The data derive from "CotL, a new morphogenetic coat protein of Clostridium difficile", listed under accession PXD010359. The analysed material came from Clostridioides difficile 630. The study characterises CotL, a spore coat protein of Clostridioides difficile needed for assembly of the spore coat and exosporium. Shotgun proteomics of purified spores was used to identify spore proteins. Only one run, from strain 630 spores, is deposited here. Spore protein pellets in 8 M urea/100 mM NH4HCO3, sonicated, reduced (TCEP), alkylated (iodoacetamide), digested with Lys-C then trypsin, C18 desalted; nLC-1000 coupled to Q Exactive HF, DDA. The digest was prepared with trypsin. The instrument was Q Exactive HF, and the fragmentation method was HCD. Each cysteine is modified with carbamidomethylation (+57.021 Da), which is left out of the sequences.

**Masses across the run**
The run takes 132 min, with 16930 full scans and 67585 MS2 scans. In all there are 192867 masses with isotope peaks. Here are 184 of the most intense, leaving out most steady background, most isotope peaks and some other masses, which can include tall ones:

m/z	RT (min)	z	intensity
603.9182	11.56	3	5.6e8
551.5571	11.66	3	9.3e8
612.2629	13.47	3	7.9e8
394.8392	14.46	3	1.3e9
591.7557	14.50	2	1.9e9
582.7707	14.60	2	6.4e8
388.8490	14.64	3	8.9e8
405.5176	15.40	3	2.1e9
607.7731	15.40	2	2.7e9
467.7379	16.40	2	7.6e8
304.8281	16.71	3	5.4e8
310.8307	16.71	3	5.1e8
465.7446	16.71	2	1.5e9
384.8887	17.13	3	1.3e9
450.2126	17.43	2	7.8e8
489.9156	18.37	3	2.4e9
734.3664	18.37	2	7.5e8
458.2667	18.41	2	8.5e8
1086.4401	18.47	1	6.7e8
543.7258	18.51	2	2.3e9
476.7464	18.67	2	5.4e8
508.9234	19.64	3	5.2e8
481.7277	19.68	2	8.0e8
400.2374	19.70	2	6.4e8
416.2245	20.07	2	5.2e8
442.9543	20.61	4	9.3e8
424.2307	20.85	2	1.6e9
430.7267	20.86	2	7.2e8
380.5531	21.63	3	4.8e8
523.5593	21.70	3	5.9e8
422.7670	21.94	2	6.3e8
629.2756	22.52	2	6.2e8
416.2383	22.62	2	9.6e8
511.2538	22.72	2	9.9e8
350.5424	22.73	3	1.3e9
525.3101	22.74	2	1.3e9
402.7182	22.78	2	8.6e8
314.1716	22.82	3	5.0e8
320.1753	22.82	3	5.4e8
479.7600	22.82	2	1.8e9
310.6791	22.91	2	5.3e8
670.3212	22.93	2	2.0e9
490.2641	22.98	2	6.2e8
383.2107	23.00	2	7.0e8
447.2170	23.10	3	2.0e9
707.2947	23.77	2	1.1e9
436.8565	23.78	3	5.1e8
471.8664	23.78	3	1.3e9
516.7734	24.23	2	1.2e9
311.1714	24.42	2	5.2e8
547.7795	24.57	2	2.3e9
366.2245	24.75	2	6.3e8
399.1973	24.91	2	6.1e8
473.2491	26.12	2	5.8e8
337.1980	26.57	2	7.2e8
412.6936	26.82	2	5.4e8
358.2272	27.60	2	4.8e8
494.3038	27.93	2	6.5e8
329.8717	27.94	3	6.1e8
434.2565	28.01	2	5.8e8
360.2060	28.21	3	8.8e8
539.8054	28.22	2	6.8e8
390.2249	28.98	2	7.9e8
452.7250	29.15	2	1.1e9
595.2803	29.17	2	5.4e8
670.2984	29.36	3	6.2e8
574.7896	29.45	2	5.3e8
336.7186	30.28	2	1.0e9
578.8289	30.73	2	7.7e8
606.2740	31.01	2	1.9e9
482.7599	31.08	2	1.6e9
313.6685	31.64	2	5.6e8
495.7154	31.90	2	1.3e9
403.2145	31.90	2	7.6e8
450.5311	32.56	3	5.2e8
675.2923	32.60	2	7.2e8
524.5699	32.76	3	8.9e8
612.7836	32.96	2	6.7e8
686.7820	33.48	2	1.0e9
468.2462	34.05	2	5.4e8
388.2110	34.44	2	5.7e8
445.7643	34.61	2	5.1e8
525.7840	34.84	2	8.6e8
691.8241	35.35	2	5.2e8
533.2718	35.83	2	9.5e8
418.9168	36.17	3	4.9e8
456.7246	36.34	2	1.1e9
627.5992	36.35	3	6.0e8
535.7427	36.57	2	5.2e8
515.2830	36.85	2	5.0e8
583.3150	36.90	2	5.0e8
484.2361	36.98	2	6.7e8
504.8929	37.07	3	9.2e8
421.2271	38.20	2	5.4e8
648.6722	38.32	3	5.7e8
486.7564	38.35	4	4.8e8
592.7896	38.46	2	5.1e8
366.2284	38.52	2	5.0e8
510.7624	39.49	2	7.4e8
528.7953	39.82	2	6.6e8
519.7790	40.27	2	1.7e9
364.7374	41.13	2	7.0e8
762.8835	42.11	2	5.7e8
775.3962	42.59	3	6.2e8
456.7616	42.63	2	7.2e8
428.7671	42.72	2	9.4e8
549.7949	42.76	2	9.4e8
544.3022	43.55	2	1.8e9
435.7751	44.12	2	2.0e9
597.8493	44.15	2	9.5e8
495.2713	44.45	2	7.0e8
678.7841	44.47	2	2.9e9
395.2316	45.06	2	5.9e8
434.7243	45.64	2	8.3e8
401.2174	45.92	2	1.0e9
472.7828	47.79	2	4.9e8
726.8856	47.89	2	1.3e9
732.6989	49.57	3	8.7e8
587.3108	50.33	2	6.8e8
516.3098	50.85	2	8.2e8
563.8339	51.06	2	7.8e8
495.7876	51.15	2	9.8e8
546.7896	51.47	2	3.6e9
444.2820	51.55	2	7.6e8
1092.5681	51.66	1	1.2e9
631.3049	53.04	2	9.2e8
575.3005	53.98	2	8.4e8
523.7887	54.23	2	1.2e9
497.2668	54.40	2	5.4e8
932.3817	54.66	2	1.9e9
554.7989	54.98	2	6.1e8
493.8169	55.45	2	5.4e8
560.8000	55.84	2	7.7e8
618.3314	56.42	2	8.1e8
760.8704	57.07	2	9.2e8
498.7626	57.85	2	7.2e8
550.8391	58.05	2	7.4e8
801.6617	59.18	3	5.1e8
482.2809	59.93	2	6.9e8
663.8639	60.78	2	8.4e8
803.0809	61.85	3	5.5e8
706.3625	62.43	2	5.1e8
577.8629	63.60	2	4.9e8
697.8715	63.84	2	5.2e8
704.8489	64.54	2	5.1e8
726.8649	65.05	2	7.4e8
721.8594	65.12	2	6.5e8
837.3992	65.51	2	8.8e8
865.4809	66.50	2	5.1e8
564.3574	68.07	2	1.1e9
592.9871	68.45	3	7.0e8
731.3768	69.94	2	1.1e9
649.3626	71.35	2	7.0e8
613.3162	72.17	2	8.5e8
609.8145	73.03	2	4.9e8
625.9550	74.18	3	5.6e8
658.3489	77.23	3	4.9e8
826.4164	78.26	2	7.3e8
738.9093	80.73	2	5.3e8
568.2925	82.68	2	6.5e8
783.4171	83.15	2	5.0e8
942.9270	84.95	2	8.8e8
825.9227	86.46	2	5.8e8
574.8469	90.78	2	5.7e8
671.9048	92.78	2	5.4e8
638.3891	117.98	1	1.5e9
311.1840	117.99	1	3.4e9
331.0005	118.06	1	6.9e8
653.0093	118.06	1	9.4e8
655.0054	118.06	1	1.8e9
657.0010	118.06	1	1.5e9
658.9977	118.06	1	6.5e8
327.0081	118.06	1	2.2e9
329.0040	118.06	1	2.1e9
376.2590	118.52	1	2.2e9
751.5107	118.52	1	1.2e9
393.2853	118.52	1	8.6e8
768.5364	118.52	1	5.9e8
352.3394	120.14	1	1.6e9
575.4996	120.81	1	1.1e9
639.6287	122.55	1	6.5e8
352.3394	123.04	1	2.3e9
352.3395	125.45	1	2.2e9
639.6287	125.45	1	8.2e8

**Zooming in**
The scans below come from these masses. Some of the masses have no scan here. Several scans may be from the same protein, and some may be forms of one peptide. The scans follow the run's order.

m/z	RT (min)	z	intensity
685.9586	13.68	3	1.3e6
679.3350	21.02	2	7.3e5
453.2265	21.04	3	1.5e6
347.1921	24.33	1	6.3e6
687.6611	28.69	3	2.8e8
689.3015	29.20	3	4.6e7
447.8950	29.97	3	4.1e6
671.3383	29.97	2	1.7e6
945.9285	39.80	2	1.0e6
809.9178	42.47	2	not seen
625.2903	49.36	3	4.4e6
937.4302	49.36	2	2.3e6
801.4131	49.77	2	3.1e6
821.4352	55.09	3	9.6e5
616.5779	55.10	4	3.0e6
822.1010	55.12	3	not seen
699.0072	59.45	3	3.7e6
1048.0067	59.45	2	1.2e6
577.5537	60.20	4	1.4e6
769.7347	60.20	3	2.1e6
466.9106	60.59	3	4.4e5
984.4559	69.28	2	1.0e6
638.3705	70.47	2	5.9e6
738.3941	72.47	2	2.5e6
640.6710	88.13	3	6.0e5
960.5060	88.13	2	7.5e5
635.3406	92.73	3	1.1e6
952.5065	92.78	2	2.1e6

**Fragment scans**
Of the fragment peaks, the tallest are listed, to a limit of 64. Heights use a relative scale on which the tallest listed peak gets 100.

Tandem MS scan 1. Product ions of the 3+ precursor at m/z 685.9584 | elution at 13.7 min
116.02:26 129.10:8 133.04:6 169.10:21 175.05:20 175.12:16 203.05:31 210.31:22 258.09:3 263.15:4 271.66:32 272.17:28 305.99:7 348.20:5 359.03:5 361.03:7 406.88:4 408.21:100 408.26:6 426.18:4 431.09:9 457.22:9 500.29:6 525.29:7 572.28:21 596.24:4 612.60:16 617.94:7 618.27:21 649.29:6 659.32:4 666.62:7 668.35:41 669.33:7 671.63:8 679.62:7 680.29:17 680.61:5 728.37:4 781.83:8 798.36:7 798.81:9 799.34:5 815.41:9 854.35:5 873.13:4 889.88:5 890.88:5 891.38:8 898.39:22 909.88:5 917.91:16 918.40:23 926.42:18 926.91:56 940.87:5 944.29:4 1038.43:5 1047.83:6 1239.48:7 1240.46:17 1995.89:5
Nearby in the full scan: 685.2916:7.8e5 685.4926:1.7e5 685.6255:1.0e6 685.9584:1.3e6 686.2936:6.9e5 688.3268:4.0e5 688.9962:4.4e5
Peak assignments: nothing assigned
Assignment: unknown

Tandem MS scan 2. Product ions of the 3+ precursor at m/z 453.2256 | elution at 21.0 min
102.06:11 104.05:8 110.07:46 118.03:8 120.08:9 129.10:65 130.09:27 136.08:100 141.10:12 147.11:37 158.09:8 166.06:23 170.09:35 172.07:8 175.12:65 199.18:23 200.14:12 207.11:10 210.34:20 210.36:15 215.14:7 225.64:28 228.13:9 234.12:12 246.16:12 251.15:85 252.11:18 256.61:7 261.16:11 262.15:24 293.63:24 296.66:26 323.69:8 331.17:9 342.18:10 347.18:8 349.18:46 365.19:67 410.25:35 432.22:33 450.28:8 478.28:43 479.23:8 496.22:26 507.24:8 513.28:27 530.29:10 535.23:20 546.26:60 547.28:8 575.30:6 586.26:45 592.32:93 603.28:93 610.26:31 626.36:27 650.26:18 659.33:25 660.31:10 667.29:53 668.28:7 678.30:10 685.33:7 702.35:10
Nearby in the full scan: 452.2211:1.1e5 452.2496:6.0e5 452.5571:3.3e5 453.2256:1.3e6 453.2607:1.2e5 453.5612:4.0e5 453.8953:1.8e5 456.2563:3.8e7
Peak assignments:
- y1, 175.12
- y2, 262.15
- y3, 349.18
- y4, 496.22
- y5, 610.26
- y6, 667.29
- b2, 251.15
- b3, 365.19
- b4, 478.28
- b5, 592.32
- b5++, 296.66
- y1-NH3, 158.09
- y3-H2O, 331.17
- y4-CH4SO, 432.22
- y5-CH4SO, 546.26
- y6-CH4SO, 603.28
- y6-NH3, 650.26
- y7-CH4SO, 702.35
- b3-H2O, 347.18
- b5-NH3, 575.30
- a4, 450.28
- int NIN, 342.18
- M immonium, 104.05
- H immonium, 110.07
Assignment: IHNINVGNM(ox)SSR (very strong, 99%)
From: PTS system, xyloside-specific IIB component (xynB, Q184Q6)

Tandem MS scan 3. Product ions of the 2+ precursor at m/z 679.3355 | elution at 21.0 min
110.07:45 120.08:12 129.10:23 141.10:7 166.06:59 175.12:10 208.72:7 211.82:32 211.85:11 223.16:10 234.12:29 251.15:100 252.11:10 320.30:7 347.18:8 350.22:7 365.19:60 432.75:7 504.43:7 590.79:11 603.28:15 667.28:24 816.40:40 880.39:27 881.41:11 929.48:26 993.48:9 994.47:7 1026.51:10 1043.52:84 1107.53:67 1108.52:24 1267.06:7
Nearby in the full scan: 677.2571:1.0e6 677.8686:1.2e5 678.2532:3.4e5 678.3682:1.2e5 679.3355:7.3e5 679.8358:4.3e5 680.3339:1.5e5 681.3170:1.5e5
The same neutral mass as scan 2, at another charge and at about the same time. Recurring here: scan 2's b2, b3, y1 and y6.
Peak assignments:
- y1, 175.12
- y6, 667.28
- y8, 880.39
- y9, 993.48
- y10, 1107.53
- b2, 251.15
- b3, 365.19
- y6-CH4SO, 603.28
- y8-CH4SO, 816.40
- y9-CH4SO, 929.48
- y10-CH4SO, 1043.52
- b3-H2O, 347.18
- a2, 223.16
- int HN, 252.11
- H immonium, 110.07
Assignment: IHNINVGNM(ox)SSR (strong, 90%)
From: PTS system, xyloside-specific IIB component (xynB, Q184Q6)

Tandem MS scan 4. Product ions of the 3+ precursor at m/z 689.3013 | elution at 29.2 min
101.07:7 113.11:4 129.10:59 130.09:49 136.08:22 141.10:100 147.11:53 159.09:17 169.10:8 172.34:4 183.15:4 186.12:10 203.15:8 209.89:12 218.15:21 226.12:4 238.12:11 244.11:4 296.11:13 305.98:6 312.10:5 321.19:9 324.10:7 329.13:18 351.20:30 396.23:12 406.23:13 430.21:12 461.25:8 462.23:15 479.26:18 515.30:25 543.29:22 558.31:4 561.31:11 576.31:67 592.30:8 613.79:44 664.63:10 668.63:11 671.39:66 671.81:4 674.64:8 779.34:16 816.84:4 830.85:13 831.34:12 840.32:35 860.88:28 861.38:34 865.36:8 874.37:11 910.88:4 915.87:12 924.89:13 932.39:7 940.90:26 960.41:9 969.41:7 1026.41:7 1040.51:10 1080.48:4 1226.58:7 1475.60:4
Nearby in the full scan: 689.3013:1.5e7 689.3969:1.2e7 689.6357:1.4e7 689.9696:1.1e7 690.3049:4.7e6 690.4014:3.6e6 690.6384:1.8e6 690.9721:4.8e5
Peak assignments: nothing assigned
Assignment: unassigned

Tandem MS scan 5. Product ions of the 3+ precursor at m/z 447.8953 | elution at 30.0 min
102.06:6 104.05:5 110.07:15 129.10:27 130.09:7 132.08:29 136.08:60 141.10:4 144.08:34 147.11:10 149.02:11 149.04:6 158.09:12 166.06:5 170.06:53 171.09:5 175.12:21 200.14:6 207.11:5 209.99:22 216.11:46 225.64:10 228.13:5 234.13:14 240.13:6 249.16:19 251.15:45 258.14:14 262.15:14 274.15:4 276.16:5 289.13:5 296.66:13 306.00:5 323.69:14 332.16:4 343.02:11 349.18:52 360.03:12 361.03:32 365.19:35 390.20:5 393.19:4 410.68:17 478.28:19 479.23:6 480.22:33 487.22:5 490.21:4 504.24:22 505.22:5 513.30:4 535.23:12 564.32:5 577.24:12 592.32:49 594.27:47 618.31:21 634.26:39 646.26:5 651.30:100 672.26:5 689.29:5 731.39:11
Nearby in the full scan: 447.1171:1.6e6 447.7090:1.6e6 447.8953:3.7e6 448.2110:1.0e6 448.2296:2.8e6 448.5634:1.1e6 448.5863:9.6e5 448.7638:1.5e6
Compared with scan 2, this peptide measures about 15.99 Da lighter. Recurring here: that scan's b2, b3, b4, b5, b5++, y1, y2 and y3. Moved by the same mass: scan 2's y4 to 480.22, y5 to 594.27, y6 to 651.30.
Peak assignments:
- y1, 175.12
- y2, 262.15
- y3, 349.18
- y4, 480.22
- y5, 594.27
- y6, 651.30
- b2, 251.15
- b3, 365.19
- b4, 478.28
- b5, 592.32
- b5++, 296.66
- y1-NH3, 158.09
- y3-NH3, 332.16
- y5-NH3, 577.24
- y6-NH3, 634.26
- b7-NH3, 731.39
- a5, 564.32
- int NI-CO, 200.14
- int NI, 228.13
- int HNIN, 479.23
- M immonium, 104.05
- H immonium, 110.07
Assignment: IHNINVGNMSSR (very strong, 99%)
From: PTS system, xyloside-specific IIB component (xynB, Q184Q6)

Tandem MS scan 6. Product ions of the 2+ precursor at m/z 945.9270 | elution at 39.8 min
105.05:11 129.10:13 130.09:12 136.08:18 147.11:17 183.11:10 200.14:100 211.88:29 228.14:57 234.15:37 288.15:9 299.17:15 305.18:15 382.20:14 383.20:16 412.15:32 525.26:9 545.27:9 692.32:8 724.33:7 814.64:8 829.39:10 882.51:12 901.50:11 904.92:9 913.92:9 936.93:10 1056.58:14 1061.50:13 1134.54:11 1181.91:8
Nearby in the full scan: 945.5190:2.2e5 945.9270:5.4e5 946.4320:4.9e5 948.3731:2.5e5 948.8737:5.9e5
Peak assignments:
- y1, 147.11
- y2, 234.15
- y3, 305.18
- y5, 525.26
- b2, 228.14
- b3, 299.17
- b6, 692.32
- b7, 829.39
- y1-H2O, 129.10
- y1-NH3, 130.09
- y10-CH4SO, 1134.54
- b4-H2O, 382.20
- b5-H2O, 545.27
- a2, 200.14
- precursor-NH3++, 936.93
- Y immonium, 136.08
Assignment: NIATYEHFQNM(ox)GYASK selected as M+1 (very strong, 98%)
From: Acetyltransferase (CD630_06370, Q189H7)

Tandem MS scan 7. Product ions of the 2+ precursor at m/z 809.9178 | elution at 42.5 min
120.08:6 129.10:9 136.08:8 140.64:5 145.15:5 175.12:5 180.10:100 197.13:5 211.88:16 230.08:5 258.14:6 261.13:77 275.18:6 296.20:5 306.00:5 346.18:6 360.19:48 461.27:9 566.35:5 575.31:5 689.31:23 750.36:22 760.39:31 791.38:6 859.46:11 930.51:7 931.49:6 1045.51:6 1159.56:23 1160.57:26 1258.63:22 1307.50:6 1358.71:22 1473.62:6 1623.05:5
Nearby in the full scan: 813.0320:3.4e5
Peak assignments:
- y2, 275.18
- y4, 461.27
- y5, 575.31
- y7, 760.39
- y8, 859.46
- y9, 930.51
- y10, 1045.51
- y11, 1159.56
- y12, 1258.63
- b2, 261.13
- b3, 360.19
- y1-H2O, 129.10
- y2-NH3, 258.14
- b2-CH4SO, 197.13
- b3-CH4SO, 296.20
- int ND, 230.08
- int M(ox)VV, 346.18
- y11 isotope, 1160.57
Assignment: LM(ox)VVNDAVANNSVQK selected as M+1 (very strong, 99%)
From: PTS system, xyloside-specific IIB component (xynB, Q184Q6)

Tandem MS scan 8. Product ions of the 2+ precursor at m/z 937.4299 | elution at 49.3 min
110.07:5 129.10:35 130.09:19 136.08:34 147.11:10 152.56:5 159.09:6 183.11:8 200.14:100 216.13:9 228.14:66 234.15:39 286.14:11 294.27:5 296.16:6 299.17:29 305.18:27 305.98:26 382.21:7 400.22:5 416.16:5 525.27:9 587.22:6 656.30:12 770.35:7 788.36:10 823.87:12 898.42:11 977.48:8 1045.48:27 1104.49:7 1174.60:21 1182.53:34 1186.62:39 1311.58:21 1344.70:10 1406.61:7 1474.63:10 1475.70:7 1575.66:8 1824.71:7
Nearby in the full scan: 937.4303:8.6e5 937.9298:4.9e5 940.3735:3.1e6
Peak assignments:
- y1, 147.11
- y2, 234.15
- y3, 305.18
- y5, 525.27
- y6, 656.30
- y7, 770.35
- y8, 898.42
- y9, 1045.48
- y10, 1182.53
- y11, 1311.58
- y12, 1474.63
- y13++, 788.36
- y14++, 823.87
- b2, 228.14
- b3, 299.17
- b4, 400.22
- b12, 1406.61
- y1-H2O, 129.10
- y1-NH3, 130.09
- y2-H2O, 216.13
- b4-H2O, 382.21
- a2, 200.14
- H immonium, 110.07
- Y immonium, 136.08
Assignment: NIATYEHFQNMGYASK (very strong, 99%)
From: Acetyltransferase (CD630_06370, Q189H7)

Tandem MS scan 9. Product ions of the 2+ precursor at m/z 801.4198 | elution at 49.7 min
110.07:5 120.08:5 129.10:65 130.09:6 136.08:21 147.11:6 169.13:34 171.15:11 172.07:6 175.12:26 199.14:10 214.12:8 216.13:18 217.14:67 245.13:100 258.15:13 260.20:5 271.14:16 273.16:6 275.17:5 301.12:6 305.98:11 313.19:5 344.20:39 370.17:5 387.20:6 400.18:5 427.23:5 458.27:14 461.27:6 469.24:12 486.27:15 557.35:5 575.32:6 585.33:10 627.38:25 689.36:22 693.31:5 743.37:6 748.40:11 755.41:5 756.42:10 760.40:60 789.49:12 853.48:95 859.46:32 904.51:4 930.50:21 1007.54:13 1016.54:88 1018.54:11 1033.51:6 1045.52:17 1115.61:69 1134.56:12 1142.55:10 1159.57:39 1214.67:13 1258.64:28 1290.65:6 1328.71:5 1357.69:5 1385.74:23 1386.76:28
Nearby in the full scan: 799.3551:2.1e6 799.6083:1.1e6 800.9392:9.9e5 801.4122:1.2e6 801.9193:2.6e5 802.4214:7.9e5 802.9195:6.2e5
Peak assignments:
- y1, 147.11
- y2, 275.17
- y4, 461.27
- y5, 575.32
- y6, 689.36
- y7, 760.40
- y8, 859.46
- y9, 930.50
- y10, 1045.52
- y11, 1159.57
- y12, 1258.64
- y13, 1357.69
- b2, 245.13
- b3, 344.20
- b7, 743.37
- y1-H2O, 129.10
- y1-NH3, 130.09
- y2-NH3, 258.15
- y11-NH3, 1142.55
- a2, 217.14
- int NDA, 301.12
- int VVN, 313.19
- int VNDA, 400.18
Assignment: LMVVNDAVANNSVQK (very strong, 99%)
From: PTS system, xyloside-specific IIB component (xynB, Q184Q6)
Apparently also in the isolation window: SKGNVVYPEPIIER, charge 2, m/z 800.94; its peaks: y1 175.12, b2 216.13, b3 273.16, b4 387.20, b5 486.27, b6 585.33, y5 627.38, b7 748.40, y7 853.48, y8 1016.54, y9 1115.61, y10 1214.67, y12 1385.74

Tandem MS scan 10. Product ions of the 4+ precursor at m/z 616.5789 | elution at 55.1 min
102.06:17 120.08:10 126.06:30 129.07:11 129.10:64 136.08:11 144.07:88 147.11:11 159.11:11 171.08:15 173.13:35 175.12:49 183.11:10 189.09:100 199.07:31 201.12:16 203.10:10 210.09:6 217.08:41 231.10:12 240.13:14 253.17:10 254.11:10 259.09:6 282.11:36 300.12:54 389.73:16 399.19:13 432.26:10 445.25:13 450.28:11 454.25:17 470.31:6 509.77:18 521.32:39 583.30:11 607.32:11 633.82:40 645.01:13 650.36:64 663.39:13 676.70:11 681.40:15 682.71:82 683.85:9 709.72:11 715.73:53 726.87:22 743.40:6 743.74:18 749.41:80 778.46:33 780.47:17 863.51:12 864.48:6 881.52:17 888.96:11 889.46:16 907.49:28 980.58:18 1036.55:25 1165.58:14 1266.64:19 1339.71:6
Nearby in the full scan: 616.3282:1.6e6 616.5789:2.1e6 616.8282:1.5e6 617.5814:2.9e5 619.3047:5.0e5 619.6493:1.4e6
Peak assignments:
- y1, 175.12
- y3, 450.28
- y4, 521.32
- y5, 650.36
- y6, 778.46
- y6++, 389.73
- y7, 907.49
- y7++, 454.25
- y8, 1036.55
- y9, 1165.58
- y9++, 583.30
- y10, 1266.64
- y10++, 633.82
- y12++, 726.87
- y15++, 888.96
- y16+++, 645.01
- y17+++, 682.71
- y18+++, 715.73
- y19+++, 749.41
- b2, 217.08
- y7-H2O++, 445.25
- y8-H2O++, 509.77
- b2-H2O, 199.07
- b3-H2O, 300.12
- b4-H2O, 399.19
- a2, 189.09
- int TV-CO, 173.13
- int TV-H2O, 183.11
- int TV, 201.12
- int TT, 203.10
- int TE, 231.10
- int EE, 259.09
- int TVLR, 470.31
- E immonium, 102.06
- F immonium, 120.08
- y15++ isotope, 889.46
Assignment: DTTVLRPNISVTEEEKEAFKR selected as M+1 (very strong, 98%)
From: PTS system, xyloside-specific IIB component (xynB, Q184Q6)

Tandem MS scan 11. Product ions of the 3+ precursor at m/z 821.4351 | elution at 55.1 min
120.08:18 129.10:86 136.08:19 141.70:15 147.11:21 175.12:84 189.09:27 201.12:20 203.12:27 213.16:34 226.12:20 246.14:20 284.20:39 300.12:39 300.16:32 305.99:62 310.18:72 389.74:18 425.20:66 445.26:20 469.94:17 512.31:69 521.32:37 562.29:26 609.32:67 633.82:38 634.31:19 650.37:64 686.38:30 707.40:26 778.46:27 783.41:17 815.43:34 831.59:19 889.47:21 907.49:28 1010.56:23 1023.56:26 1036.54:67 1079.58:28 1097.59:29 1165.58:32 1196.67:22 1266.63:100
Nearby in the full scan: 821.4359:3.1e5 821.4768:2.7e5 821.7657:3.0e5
Peak assignments:
- y1, 175.12
- y4, 521.32
- y5, 650.37
- y6, 778.46
- y6++, 389.74
- y7, 907.49
- y8, 1036.54
- y9, 1165.58
- y10, 1266.63
- y10++, 633.82
- y13++, 783.41
- y17++, 1023.56
- b6, 686.38
- b9, 1010.56
- b10, 1097.59
- b11, 1196.67
- y7-H2O++, 445.26
- b3-H2O, 300.12
- b10-H2O, 1079.58
- a2, 189.09
- precursor-H2O+++, 815.43
- int TV, 201.12
- int VL, 213.16
- F immonium, 120.08
Assignment: DTTVLRPNISVTEEEKEAFKR (very strong, 99%)
From: PTS system, xyloside-specific IIB component (xynB, Q184Q6)

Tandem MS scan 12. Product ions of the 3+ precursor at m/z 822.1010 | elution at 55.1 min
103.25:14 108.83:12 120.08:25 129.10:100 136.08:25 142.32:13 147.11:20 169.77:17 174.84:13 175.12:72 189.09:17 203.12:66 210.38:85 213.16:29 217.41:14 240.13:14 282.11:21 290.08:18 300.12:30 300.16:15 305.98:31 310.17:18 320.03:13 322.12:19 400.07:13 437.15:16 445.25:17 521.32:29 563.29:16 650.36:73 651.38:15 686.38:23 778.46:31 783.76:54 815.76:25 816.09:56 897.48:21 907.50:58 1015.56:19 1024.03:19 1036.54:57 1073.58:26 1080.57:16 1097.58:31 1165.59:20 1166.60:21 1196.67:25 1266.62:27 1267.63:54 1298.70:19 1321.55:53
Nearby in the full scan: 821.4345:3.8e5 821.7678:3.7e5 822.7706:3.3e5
Peak assignments:
- y1, 175.12
- y4, 521.32
- y5, 650.36
- y6, 778.46
- y7, 907.50
- y8, 1036.54
- y9, 1165.59
- y10, 1266.62
- b6, 686.38
- b8, 897.48
- b10, 1097.58
- b11, 1196.67
- b19++, 1080.57
- y7-H2O++, 445.25
- b3-H2O, 300.12
- a2, 189.09
- precursor-NH3+++, 815.76
- F immonium, 120.08
- precursor-NH3+++ isotope, 816.09
- y9 isotope, 1166.60
- y10 isotope, 1267.63
Assignment: DTTVLRPNISVTEEEKEAFKR selected as M+2 (very strong, 98%)
From: PTS system, xyloside-specific IIB component (xynB, Q184Q6)

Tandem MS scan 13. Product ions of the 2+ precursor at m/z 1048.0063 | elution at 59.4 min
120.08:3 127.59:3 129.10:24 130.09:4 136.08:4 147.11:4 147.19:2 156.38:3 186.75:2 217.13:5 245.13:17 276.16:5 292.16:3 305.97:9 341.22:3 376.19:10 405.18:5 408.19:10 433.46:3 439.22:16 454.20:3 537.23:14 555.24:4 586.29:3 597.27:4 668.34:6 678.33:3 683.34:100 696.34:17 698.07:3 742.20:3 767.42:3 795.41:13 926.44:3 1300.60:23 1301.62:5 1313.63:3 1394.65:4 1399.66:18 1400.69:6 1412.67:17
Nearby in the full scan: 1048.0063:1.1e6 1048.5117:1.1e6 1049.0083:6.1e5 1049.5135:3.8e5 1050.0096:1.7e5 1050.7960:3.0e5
Peak assignments:
- y1, 147.11
- y2, 276.16
- y3, 439.22
- y4, 586.29
- y5, 683.34
- y8, 926.44
- y12, 1300.60
- y13, 1399.66
- b2, 292.16
- b5, 597.27
- b6, 696.34
- b7, 795.41
- b13, 1313.63
- b14, 1412.67
- y1-H2O, 129.10
- y1-NH3, 130.09
- b6-H2O, 678.33
- b14-H2O, 1394.65
- a6, 668.34
- int PF-CO, 217.13
- int PF, 245.13
- int SSMV, 405.18
- int PFY, 408.19
- int PFYE, 537.23
- F immonium, 120.08
- Y immonium, 136.08
Assignment: KYSSMVVGTSESGVPFYEK (very strong, 99%)
From: Acetyltransferase (CD630_06370, Q189H7)

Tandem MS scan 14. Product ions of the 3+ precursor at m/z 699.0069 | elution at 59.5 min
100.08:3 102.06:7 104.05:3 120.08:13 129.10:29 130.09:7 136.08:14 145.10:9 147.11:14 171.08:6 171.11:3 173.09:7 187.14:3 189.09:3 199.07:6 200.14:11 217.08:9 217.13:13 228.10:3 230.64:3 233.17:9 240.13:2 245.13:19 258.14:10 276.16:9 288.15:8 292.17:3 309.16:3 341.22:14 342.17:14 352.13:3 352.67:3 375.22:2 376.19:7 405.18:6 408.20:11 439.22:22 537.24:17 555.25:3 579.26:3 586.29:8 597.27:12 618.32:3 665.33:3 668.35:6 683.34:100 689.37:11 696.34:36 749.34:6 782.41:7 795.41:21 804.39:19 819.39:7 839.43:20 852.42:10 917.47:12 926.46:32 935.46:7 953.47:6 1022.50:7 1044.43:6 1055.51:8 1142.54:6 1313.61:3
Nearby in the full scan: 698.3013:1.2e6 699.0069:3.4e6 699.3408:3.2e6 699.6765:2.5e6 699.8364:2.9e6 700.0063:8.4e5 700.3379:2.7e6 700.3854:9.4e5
The same neutral mass as scan 13, at another charge and at about the same time. The peaks in common include that scan's b7, b13, y1, y2, y3, y4, y5 and y8.
Peak assignments:
- y1, 147.11
- y2, 276.16
- y3, 439.22
- y4, 586.29
- y5, 683.34
- y5++, 342.17
- y6, 782.41
- y7, 839.43
- y8, 926.46
- y9, 1055.51
- y10, 1142.54
- b2, 292.17
- b5, 597.27
- b6, 696.34
- b7, 795.41
- b8, 852.42
- b9, 953.47
- b13, 1313.61
- y1-H2O, 129.10
- y1-NH3, 130.09
- y2-H2O, 258.14
- y5-H2O, 665.33
- b5-H2O, 579.26
- b9-H2O, 935.46
- b10-H2O, 1022.50
- a6, 668.35
- int TS-H2O, 171.08
- int TS, 189.09
- int SE-H2O, 199.07
- int SE, 217.08
- int PF-CO, 217.13
- int PF, 245.13
- int SSMV, 405.18
- int PFY, 408.20
- int PFYE, 537.24
- E immonium, 102.06
- M immonium, 104.05
- F immonium, 120.08
- Y immonium, 136.08
Assignment: KYSSMVVGTSESGVPFYEK (very strong, 99%)
From: Acetyltransferase (CD630_06370, Q189H7)

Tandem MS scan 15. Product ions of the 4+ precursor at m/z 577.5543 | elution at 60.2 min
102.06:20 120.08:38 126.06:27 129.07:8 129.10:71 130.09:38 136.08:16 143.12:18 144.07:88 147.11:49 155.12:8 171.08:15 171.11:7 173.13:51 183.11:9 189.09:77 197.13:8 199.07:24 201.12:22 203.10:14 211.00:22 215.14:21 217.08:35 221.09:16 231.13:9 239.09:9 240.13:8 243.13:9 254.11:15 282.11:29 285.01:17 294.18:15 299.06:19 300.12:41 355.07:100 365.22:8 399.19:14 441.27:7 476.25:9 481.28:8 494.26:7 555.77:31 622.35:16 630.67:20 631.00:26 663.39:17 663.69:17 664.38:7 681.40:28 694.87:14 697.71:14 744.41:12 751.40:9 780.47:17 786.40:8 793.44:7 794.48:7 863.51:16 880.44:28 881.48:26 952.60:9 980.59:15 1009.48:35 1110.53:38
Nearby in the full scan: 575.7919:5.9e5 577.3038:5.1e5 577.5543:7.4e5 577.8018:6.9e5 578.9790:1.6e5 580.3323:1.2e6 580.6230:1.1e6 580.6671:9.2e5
Peak assignments:
- y1, 147.11
- y2, 294.18
- y3, 365.22
- y3++, 183.11
- y4, 494.26
- y5, 622.35
- y6, 751.40
- y7, 880.44
- y8, 1009.48
- y9, 1110.53
- y9++, 555.77
- y16+++, 630.67
- y17+++, 663.69
- b2, 217.08
- y1-H2O, 129.10
- y1-NH3, 130.09
- y4-H2O, 476.25
- b2-H2O, 199.07
- b3-H2O, 300.12
- b4-H2O, 399.19
- a2, 189.09
- E immonium, 102.06
- F immonium, 120.08
- y16+++ isotope, 631.00
Assignment: DTTVLRPNISVTEEEKEAFK selected as M+1 (very strong, 98%)
From: PTS system, xyloside-specific IIB component (xynB, Q184Q6)

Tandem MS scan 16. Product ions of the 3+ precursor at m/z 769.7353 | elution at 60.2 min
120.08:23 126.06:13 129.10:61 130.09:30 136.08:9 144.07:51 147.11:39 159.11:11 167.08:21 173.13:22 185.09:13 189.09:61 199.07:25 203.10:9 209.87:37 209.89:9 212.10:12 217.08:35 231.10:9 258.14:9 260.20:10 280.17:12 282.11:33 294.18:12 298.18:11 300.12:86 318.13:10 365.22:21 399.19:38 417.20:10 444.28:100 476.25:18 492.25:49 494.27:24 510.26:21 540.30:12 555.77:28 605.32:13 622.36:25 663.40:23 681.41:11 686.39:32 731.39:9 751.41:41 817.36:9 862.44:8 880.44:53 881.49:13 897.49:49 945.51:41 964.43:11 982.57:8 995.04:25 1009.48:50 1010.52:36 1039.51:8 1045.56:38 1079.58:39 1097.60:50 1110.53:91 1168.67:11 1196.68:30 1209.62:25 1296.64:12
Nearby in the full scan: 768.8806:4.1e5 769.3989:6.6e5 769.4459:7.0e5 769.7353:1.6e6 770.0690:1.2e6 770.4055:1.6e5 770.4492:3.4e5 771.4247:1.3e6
Peak assignments:
- y1, 147.11
- y2, 294.18
- y3, 365.22
- y4, 494.27
- y5, 622.36
- y6, 751.41
- y7, 880.44
- y8, 1009.48
- y9, 1110.53
- y9++, 555.77
- y10, 1209.62
- y10++, 605.32
- y11, 1296.64
- y16++, 945.51
- y17++, 995.04
- y18++, 1045.56
- b2, 217.08
- b3, 318.13
- b4, 417.20
- b6, 686.39
- b8, 897.49
- b10, 1097.60
- b11, 1196.68
- y1-H2O, 129.10
- y1-NH3, 130.09
- y4-H2O, 476.25
- y7-H2O, 862.44
- b2-H2O, 199.07
- b3-H2O, 300.12
- b4-H2O, 399.19
- b10-H2O, 1079.58
- b10-H2O++, 540.30
- a2, 189.09
- a11, 1168.67
- int TT-H2O, 185.09
- int TT, 203.10
- int PN, 212.10
- int TE, 231.10
- int EK, 258.14
- F immonium, 120.08
Assignment: DTTVLRPNISVTEEEKEAFK selected as M+1 (very strong, 99%)
From: PTS system, xyloside-specific IIB component (xynB, Q184Q6)

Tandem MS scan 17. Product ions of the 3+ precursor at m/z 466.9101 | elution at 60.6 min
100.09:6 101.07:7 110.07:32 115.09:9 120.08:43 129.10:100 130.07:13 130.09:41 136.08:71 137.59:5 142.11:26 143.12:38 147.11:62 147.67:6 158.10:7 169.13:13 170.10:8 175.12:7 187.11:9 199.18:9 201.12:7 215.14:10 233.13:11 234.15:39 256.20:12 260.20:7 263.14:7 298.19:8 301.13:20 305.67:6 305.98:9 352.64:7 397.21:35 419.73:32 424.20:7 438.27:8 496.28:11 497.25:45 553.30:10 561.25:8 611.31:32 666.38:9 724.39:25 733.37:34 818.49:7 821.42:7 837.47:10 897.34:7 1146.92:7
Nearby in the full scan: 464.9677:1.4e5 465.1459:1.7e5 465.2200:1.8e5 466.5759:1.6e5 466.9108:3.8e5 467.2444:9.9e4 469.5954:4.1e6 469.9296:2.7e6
Peak assignments:
- y1, 147.11
- y2, 234.15
- y3, 397.21
- y4, 496.28
- y5, 611.31
- y6, 724.39
- y7, 837.47
- b3, 424.20
- b4, 561.25
- y1-H2O, 129.10
- y1-NH3, 130.09
- b4-CH4SO, 497.25
- a2, 233.13
- int VY, 263.14
- int YH, 301.13
- H immonium, 110.07
- Y immonium, 136.08
Assignment: M(ox)IYHLLDVYSK selected as M+1 (very strong, 99%)
From: Acetyltransferase (CD630_06370, Q189H7)

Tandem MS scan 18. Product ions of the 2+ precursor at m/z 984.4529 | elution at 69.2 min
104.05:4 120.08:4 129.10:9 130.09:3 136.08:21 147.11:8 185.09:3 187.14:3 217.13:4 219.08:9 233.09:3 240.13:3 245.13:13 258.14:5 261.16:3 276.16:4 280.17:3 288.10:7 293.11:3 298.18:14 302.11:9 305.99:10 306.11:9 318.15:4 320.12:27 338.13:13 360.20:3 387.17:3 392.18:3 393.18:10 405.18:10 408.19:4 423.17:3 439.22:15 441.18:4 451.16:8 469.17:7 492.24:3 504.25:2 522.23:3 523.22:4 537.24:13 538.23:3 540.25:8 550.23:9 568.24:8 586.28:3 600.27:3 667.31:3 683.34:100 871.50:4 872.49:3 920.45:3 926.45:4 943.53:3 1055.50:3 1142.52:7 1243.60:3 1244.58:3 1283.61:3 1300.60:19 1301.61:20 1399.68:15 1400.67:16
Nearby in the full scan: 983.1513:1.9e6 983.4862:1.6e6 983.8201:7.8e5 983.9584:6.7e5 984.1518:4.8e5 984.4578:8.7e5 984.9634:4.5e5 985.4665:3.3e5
Peak assignments:
- y1, 147.11
- y2, 276.16
- y3, 439.22
- y4, 586.28
- y5, 683.34
- y8, 926.45
- y9, 1055.50
- y10, 1142.52
- y11, 1243.60
- y12, 1300.60
- y13, 1399.68
- b3, 338.13
- b4, 469.17
- b5, 568.24
- b6, 667.31
- y1-H2O, 129.10
- y1-NH3, 130.09
- y2-H2O, 258.14
- b2-H2O, 233.09
- b3-H2O, 320.12
- b4-H2O, 451.16
- b5-H2O, 550.23
- a4, 441.18
- a5, 540.25
- int PF-CO, 217.13
- int SM, 219.08
- int PF, 245.13
- int SSM-H2O, 288.10
- int YE, 293.11
- int SSM, 306.11
- int SMV, 318.15
- int SSMV, 405.18
- int PFY, 408.19
- int PFYE, 537.24
- M immonium, 104.05
- F immonium, 120.08
- Y immonium, 136.08
- y12 isotope, 1301.61
Assignment: YSSMVVGTSESGVPFYEK selected as M+1 (strong, 90%)
From: Acetyltransferase (CD630_06370, Q189H7)

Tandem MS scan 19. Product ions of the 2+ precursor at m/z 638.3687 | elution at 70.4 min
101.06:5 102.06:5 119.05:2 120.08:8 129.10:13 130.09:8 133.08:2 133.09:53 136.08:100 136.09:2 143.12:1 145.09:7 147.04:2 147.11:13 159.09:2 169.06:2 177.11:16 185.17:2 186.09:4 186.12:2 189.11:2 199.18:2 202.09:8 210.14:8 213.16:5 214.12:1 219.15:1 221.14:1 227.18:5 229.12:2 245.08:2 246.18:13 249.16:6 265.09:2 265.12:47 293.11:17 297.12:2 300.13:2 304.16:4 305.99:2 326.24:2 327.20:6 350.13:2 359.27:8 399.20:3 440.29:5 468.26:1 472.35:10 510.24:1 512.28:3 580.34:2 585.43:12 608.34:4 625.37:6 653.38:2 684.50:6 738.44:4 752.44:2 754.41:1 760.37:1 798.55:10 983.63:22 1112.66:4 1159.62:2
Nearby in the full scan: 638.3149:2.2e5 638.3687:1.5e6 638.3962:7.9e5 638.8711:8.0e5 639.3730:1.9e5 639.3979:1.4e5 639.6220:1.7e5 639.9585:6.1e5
Peak assignments:
- y1, 147.11
- y2, 246.18
- y3, 359.27
- y4, 472.35
- y5, 585.43
- y6, 684.50
- y7, 798.55
- y9, 983.63
- y10, 1112.66
- b2, 293.11
- b3, 350.13
- y1-H2O, 129.10
- y1-NH3, 130.09
- a2, 265.12
- int VL-CO, 185.17
- int GQ, 186.09
- int NV-CO, 186.12
- int LL-CO, 199.18
- int VL, 213.16
- int NV, 214.12
- int LL, 227.18
- int GQN, 300.13
- int VLL, 326.24
- int NVL, 327.20
- int GQNV, 399.20
- int NVLL, 440.29
- E immonium, 102.06
- Y immonium, 136.08
Assignment: YEGQNVLLIVK (very strong, 99%)
From: PTS system, xyloside-specific IIB component (xynB, Q184Q6)

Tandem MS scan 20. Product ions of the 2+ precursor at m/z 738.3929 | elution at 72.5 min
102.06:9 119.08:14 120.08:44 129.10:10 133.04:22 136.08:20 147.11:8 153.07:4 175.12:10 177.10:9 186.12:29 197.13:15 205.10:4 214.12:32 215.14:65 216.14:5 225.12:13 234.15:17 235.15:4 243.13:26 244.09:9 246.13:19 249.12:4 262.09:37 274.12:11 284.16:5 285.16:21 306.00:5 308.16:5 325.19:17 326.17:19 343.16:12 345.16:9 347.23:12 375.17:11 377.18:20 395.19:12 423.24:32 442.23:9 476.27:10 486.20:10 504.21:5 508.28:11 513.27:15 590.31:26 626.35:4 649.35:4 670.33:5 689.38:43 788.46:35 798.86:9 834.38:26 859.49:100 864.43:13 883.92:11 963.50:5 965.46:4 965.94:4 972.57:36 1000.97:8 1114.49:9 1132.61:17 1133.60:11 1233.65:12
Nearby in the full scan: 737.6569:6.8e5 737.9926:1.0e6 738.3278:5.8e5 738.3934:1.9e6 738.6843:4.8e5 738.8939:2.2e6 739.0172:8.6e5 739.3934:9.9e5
Peak assignments:
- y1, 147.11
- y2, 234.15
- y3, 347.23
- y4, 476.27
- y5, 590.31
- y6, 689.38
- y7, 788.46
- y8, 859.49
- y9, 972.57
- y10, 1132.61
- y11, 1233.65
- b2, 243.13
- b4, 504.21
- y1-H2O, 129.10
- b2-H2O, 225.12
- b3-H2O, 326.17
- b4-H2O, 486.20
- b6-H2O, 670.33
- a1, 102.06
- a2, 215.14
- int VN-CO, 186.12
- int VN, 214.12
- int NE, 244.09
- int CI-CO, 246.13
- int TC, 262.09
- int CI, 274.12
- int VNE, 343.16
- int CIA, 345.16
- int LTC, 375.17
- int VVNE, 442.23
- C(cam) immonium, 133.04
Assignment: ELTCIAVVNEISK (very strong, 99%)
From: Acetyltransferase (CD630_06370, Q189H7)

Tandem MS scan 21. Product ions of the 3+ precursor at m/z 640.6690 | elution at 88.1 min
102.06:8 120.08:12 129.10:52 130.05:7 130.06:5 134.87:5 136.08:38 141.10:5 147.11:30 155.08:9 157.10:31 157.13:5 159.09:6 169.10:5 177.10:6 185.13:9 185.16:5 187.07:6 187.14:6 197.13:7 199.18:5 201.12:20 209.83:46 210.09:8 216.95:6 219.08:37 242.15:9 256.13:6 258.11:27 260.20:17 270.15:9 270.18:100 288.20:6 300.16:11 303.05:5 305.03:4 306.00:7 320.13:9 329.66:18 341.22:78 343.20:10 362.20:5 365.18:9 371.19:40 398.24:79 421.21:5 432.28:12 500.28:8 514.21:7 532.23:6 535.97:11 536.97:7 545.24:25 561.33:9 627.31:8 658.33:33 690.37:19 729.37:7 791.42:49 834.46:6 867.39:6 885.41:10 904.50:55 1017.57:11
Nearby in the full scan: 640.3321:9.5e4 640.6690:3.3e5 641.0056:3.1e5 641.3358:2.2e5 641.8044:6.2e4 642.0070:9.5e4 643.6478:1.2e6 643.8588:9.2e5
Peak assignments:
- y1, 147.11
- y2, 260.20
- y4, 432.28
- y5, 561.33
- y6, 690.37
- y7, 791.42
- y8, 904.50
- y9, 1017.57
- b2, 219.08
- b3, 320.13
- b6, 545.24
- b7, 658.33
- b8, 729.37
- y1-H2O, 129.10
- b2-CH4SO, 155.08
- b3-CH4SO, 256.13
- b10-H2O, 885.41
- int AGI, 242.15
- E immonium, 102.06
Assignment: M(ox)ATPAGIASSIITEETAIK (very strong, 99%)
From: PTS system, xyloside-specific IIB component (xynB, Q184Q6)

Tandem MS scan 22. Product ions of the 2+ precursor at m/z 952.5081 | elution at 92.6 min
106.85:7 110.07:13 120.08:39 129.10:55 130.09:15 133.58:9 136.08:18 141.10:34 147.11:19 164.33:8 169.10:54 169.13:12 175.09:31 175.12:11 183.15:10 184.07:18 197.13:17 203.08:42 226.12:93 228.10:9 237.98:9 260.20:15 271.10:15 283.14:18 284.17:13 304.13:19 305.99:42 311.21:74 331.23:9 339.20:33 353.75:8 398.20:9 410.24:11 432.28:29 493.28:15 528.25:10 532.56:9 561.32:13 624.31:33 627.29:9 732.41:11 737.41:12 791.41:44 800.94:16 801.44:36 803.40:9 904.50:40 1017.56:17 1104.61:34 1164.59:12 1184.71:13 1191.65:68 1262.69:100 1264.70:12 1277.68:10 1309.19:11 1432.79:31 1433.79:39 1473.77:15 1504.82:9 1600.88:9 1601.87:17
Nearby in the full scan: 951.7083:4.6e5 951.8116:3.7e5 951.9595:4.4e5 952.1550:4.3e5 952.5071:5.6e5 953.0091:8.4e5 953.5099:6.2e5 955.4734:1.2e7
Relative to scan 21, this peptide measures about 15.98 Da lighter. Recurring here: scan 21's y1, y2, y4, y5, y7 and y8. Moved by the same mass: scan 21's b3 to 304.13.
Peak assignments:
- y1, 147.11
- y2, 260.20
- y3, 331.23
- y4, 432.28
- y5, 561.32
- y7, 791.41
- y8, 904.50
- y10, 1104.61
- y11, 1191.65
- y12, 1262.69
- y14, 1432.79
- y16, 1600.88
- y16++, 800.94
- b2, 203.08
- b3, 304.13
- y1-H2O, 129.10
- y1-NH3, 130.09
- b7-H2O, 624.31
- a2, 175.09
- int PAG, 226.12
- int PAGI, 339.20
- int PAGIA, 410.24
- y14 isotope, 1433.79
- y16 isotope, 1601.87
Assignment: MATPAGIASSIITEETAIK (very strong, 99%)
From: PTS system, xyloside-specific IIB component (xynB, Q184Q6)

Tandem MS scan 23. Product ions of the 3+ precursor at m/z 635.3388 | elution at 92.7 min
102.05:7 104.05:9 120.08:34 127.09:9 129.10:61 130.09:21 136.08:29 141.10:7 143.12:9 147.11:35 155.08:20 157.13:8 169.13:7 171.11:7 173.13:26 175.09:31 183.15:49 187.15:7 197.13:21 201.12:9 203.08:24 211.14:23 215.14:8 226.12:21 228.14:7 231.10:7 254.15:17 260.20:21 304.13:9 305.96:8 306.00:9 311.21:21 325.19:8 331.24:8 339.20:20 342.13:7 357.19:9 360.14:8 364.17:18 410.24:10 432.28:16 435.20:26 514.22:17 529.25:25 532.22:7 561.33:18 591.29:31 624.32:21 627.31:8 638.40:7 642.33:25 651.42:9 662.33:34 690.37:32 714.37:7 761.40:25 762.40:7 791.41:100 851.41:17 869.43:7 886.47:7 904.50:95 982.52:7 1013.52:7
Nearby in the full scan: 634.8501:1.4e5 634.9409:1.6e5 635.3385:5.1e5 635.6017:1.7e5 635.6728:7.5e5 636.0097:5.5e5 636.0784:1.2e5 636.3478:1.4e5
Same neutral mass as scan 22, at another charge and at about the same time. The peaks in common include that scan's b3, y1, y2, y3, y4, y5, y7 and y8.
Peak assignments:
- y1, 147.11
- y2, 260.20
- y3, 331.24
- y4, 432.28
- y5, 561.33
- y6, 690.37
- y7, 791.41
- y8, 904.50
- b2, 203.08
- b3, 304.13
- b6, 529.25
- b7, 642.33
- y1-H2O, 129.10
- y1-NH3, 130.09
- b7-H2O, 624.32
- b10-H2O, 869.43
- b11-H2O, 982.52
- a2, 175.09
- int GI-CO, 143.12
- int GI, 171.11
- int SI-CO, 173.13
- int IT-CO, 187.15
- int IT-H2O, 197.13
- int SI, 201.12
- int IT, 215.14
- int PAG, 226.12
- int TE, 231.10
- int PAGI, 339.20
- int TEE-H2O, 342.13
- int TEE, 360.14
- int PAGIA, 410.24
- E immonium, 102.05
- M immonium, 104.05
Assignment: MATPAGIASSIITEETAIK (very strong, 99%)
From: PTS system, xyloside-specific IIB component (xynB, Q184Q6)

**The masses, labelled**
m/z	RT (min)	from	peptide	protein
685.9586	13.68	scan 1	unknown	-
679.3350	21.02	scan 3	IHNINVGNM(ox)SSR	xynB
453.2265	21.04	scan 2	IHNINVGNM(ox)SSR	xynB
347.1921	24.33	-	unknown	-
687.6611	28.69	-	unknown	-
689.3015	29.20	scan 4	unknown	-
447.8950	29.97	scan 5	IHNINVGNMSSR	xynB
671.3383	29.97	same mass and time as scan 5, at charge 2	IHNINVGNMSSR	xynB
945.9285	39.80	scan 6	NIATYEHFQNM(ox)GYASK selected as M+1	Acetyltransferase (Q189H7)
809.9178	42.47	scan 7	LM(ox)VVNDAVANNSVQK selected as M+1	xynB
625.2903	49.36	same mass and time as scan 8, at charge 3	NIATYEHFQNMGYASK	Acetyltransferase (Q189H7)
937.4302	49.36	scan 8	NIATYEHFQNMGYASK	Acetyltransferase (Q189H7)
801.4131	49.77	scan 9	LMVVNDAVANNSVQK	xynB
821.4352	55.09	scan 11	DTTVLRPNISVTEEEKEAFKR	xynB
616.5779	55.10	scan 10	DTTVLRPNISVTEEEKEAFKR selected as M+1	xynB
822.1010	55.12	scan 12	DTTVLRPNISVTEEEKEAFKR selected as M+2	xynB
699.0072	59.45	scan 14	KYSSMVVGTSESGVPFYEK	Acetyltransferase (Q189H7)
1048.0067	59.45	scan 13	KYSSMVVGTSESGVPFYEK	Acetyltransferase (Q189H7)
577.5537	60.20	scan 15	DTTVLRPNISVTEEEKEAFK selected as M+1	xynB
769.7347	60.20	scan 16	DTTVLRPNISVTEEEKEAFK selected as M+1	xynB
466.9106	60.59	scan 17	M(ox)IYHLLDVYSK selected as M+1	Acetyltransferase (Q189H7)
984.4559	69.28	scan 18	YSSMVVGTSESGVPFYEK selected as M+1	Acetyltransferase (Q189H7)
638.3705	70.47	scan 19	YEGQNVLLIVK	xynB
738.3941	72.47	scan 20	ELTCIAVVNEISK	Acetyltransferase (Q189H7)
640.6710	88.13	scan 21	M(ox)ATPAGIASSIITEETAIK	xynB
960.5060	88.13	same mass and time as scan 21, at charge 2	M(ox)ATPAGIASSIITEETAIK	xynB
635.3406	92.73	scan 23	MATPAGIASSIITEETAIK	xynB
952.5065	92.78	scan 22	MATPAGIASSIITEETAIK	xynB

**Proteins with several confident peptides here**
- Scans 2, 3, 5, 7, 9, 10, 11, 12, 15, 16, 19, 21, 22 and 23: 6 peptides of PTS system, xyloside-specific IIB component (xynB, Q184Q6). These scans cover residues 33-47, 52-70, 77-87, 102-113 and 115-135 of its 160 residues.
- Scans 6, 8, 13, 14, 17, 18 and 20: 5 peptides of Acetyltransferase (CD630_06370, Q189H7). These scans cover residues 45-57 and 64-109 of its 147 residues.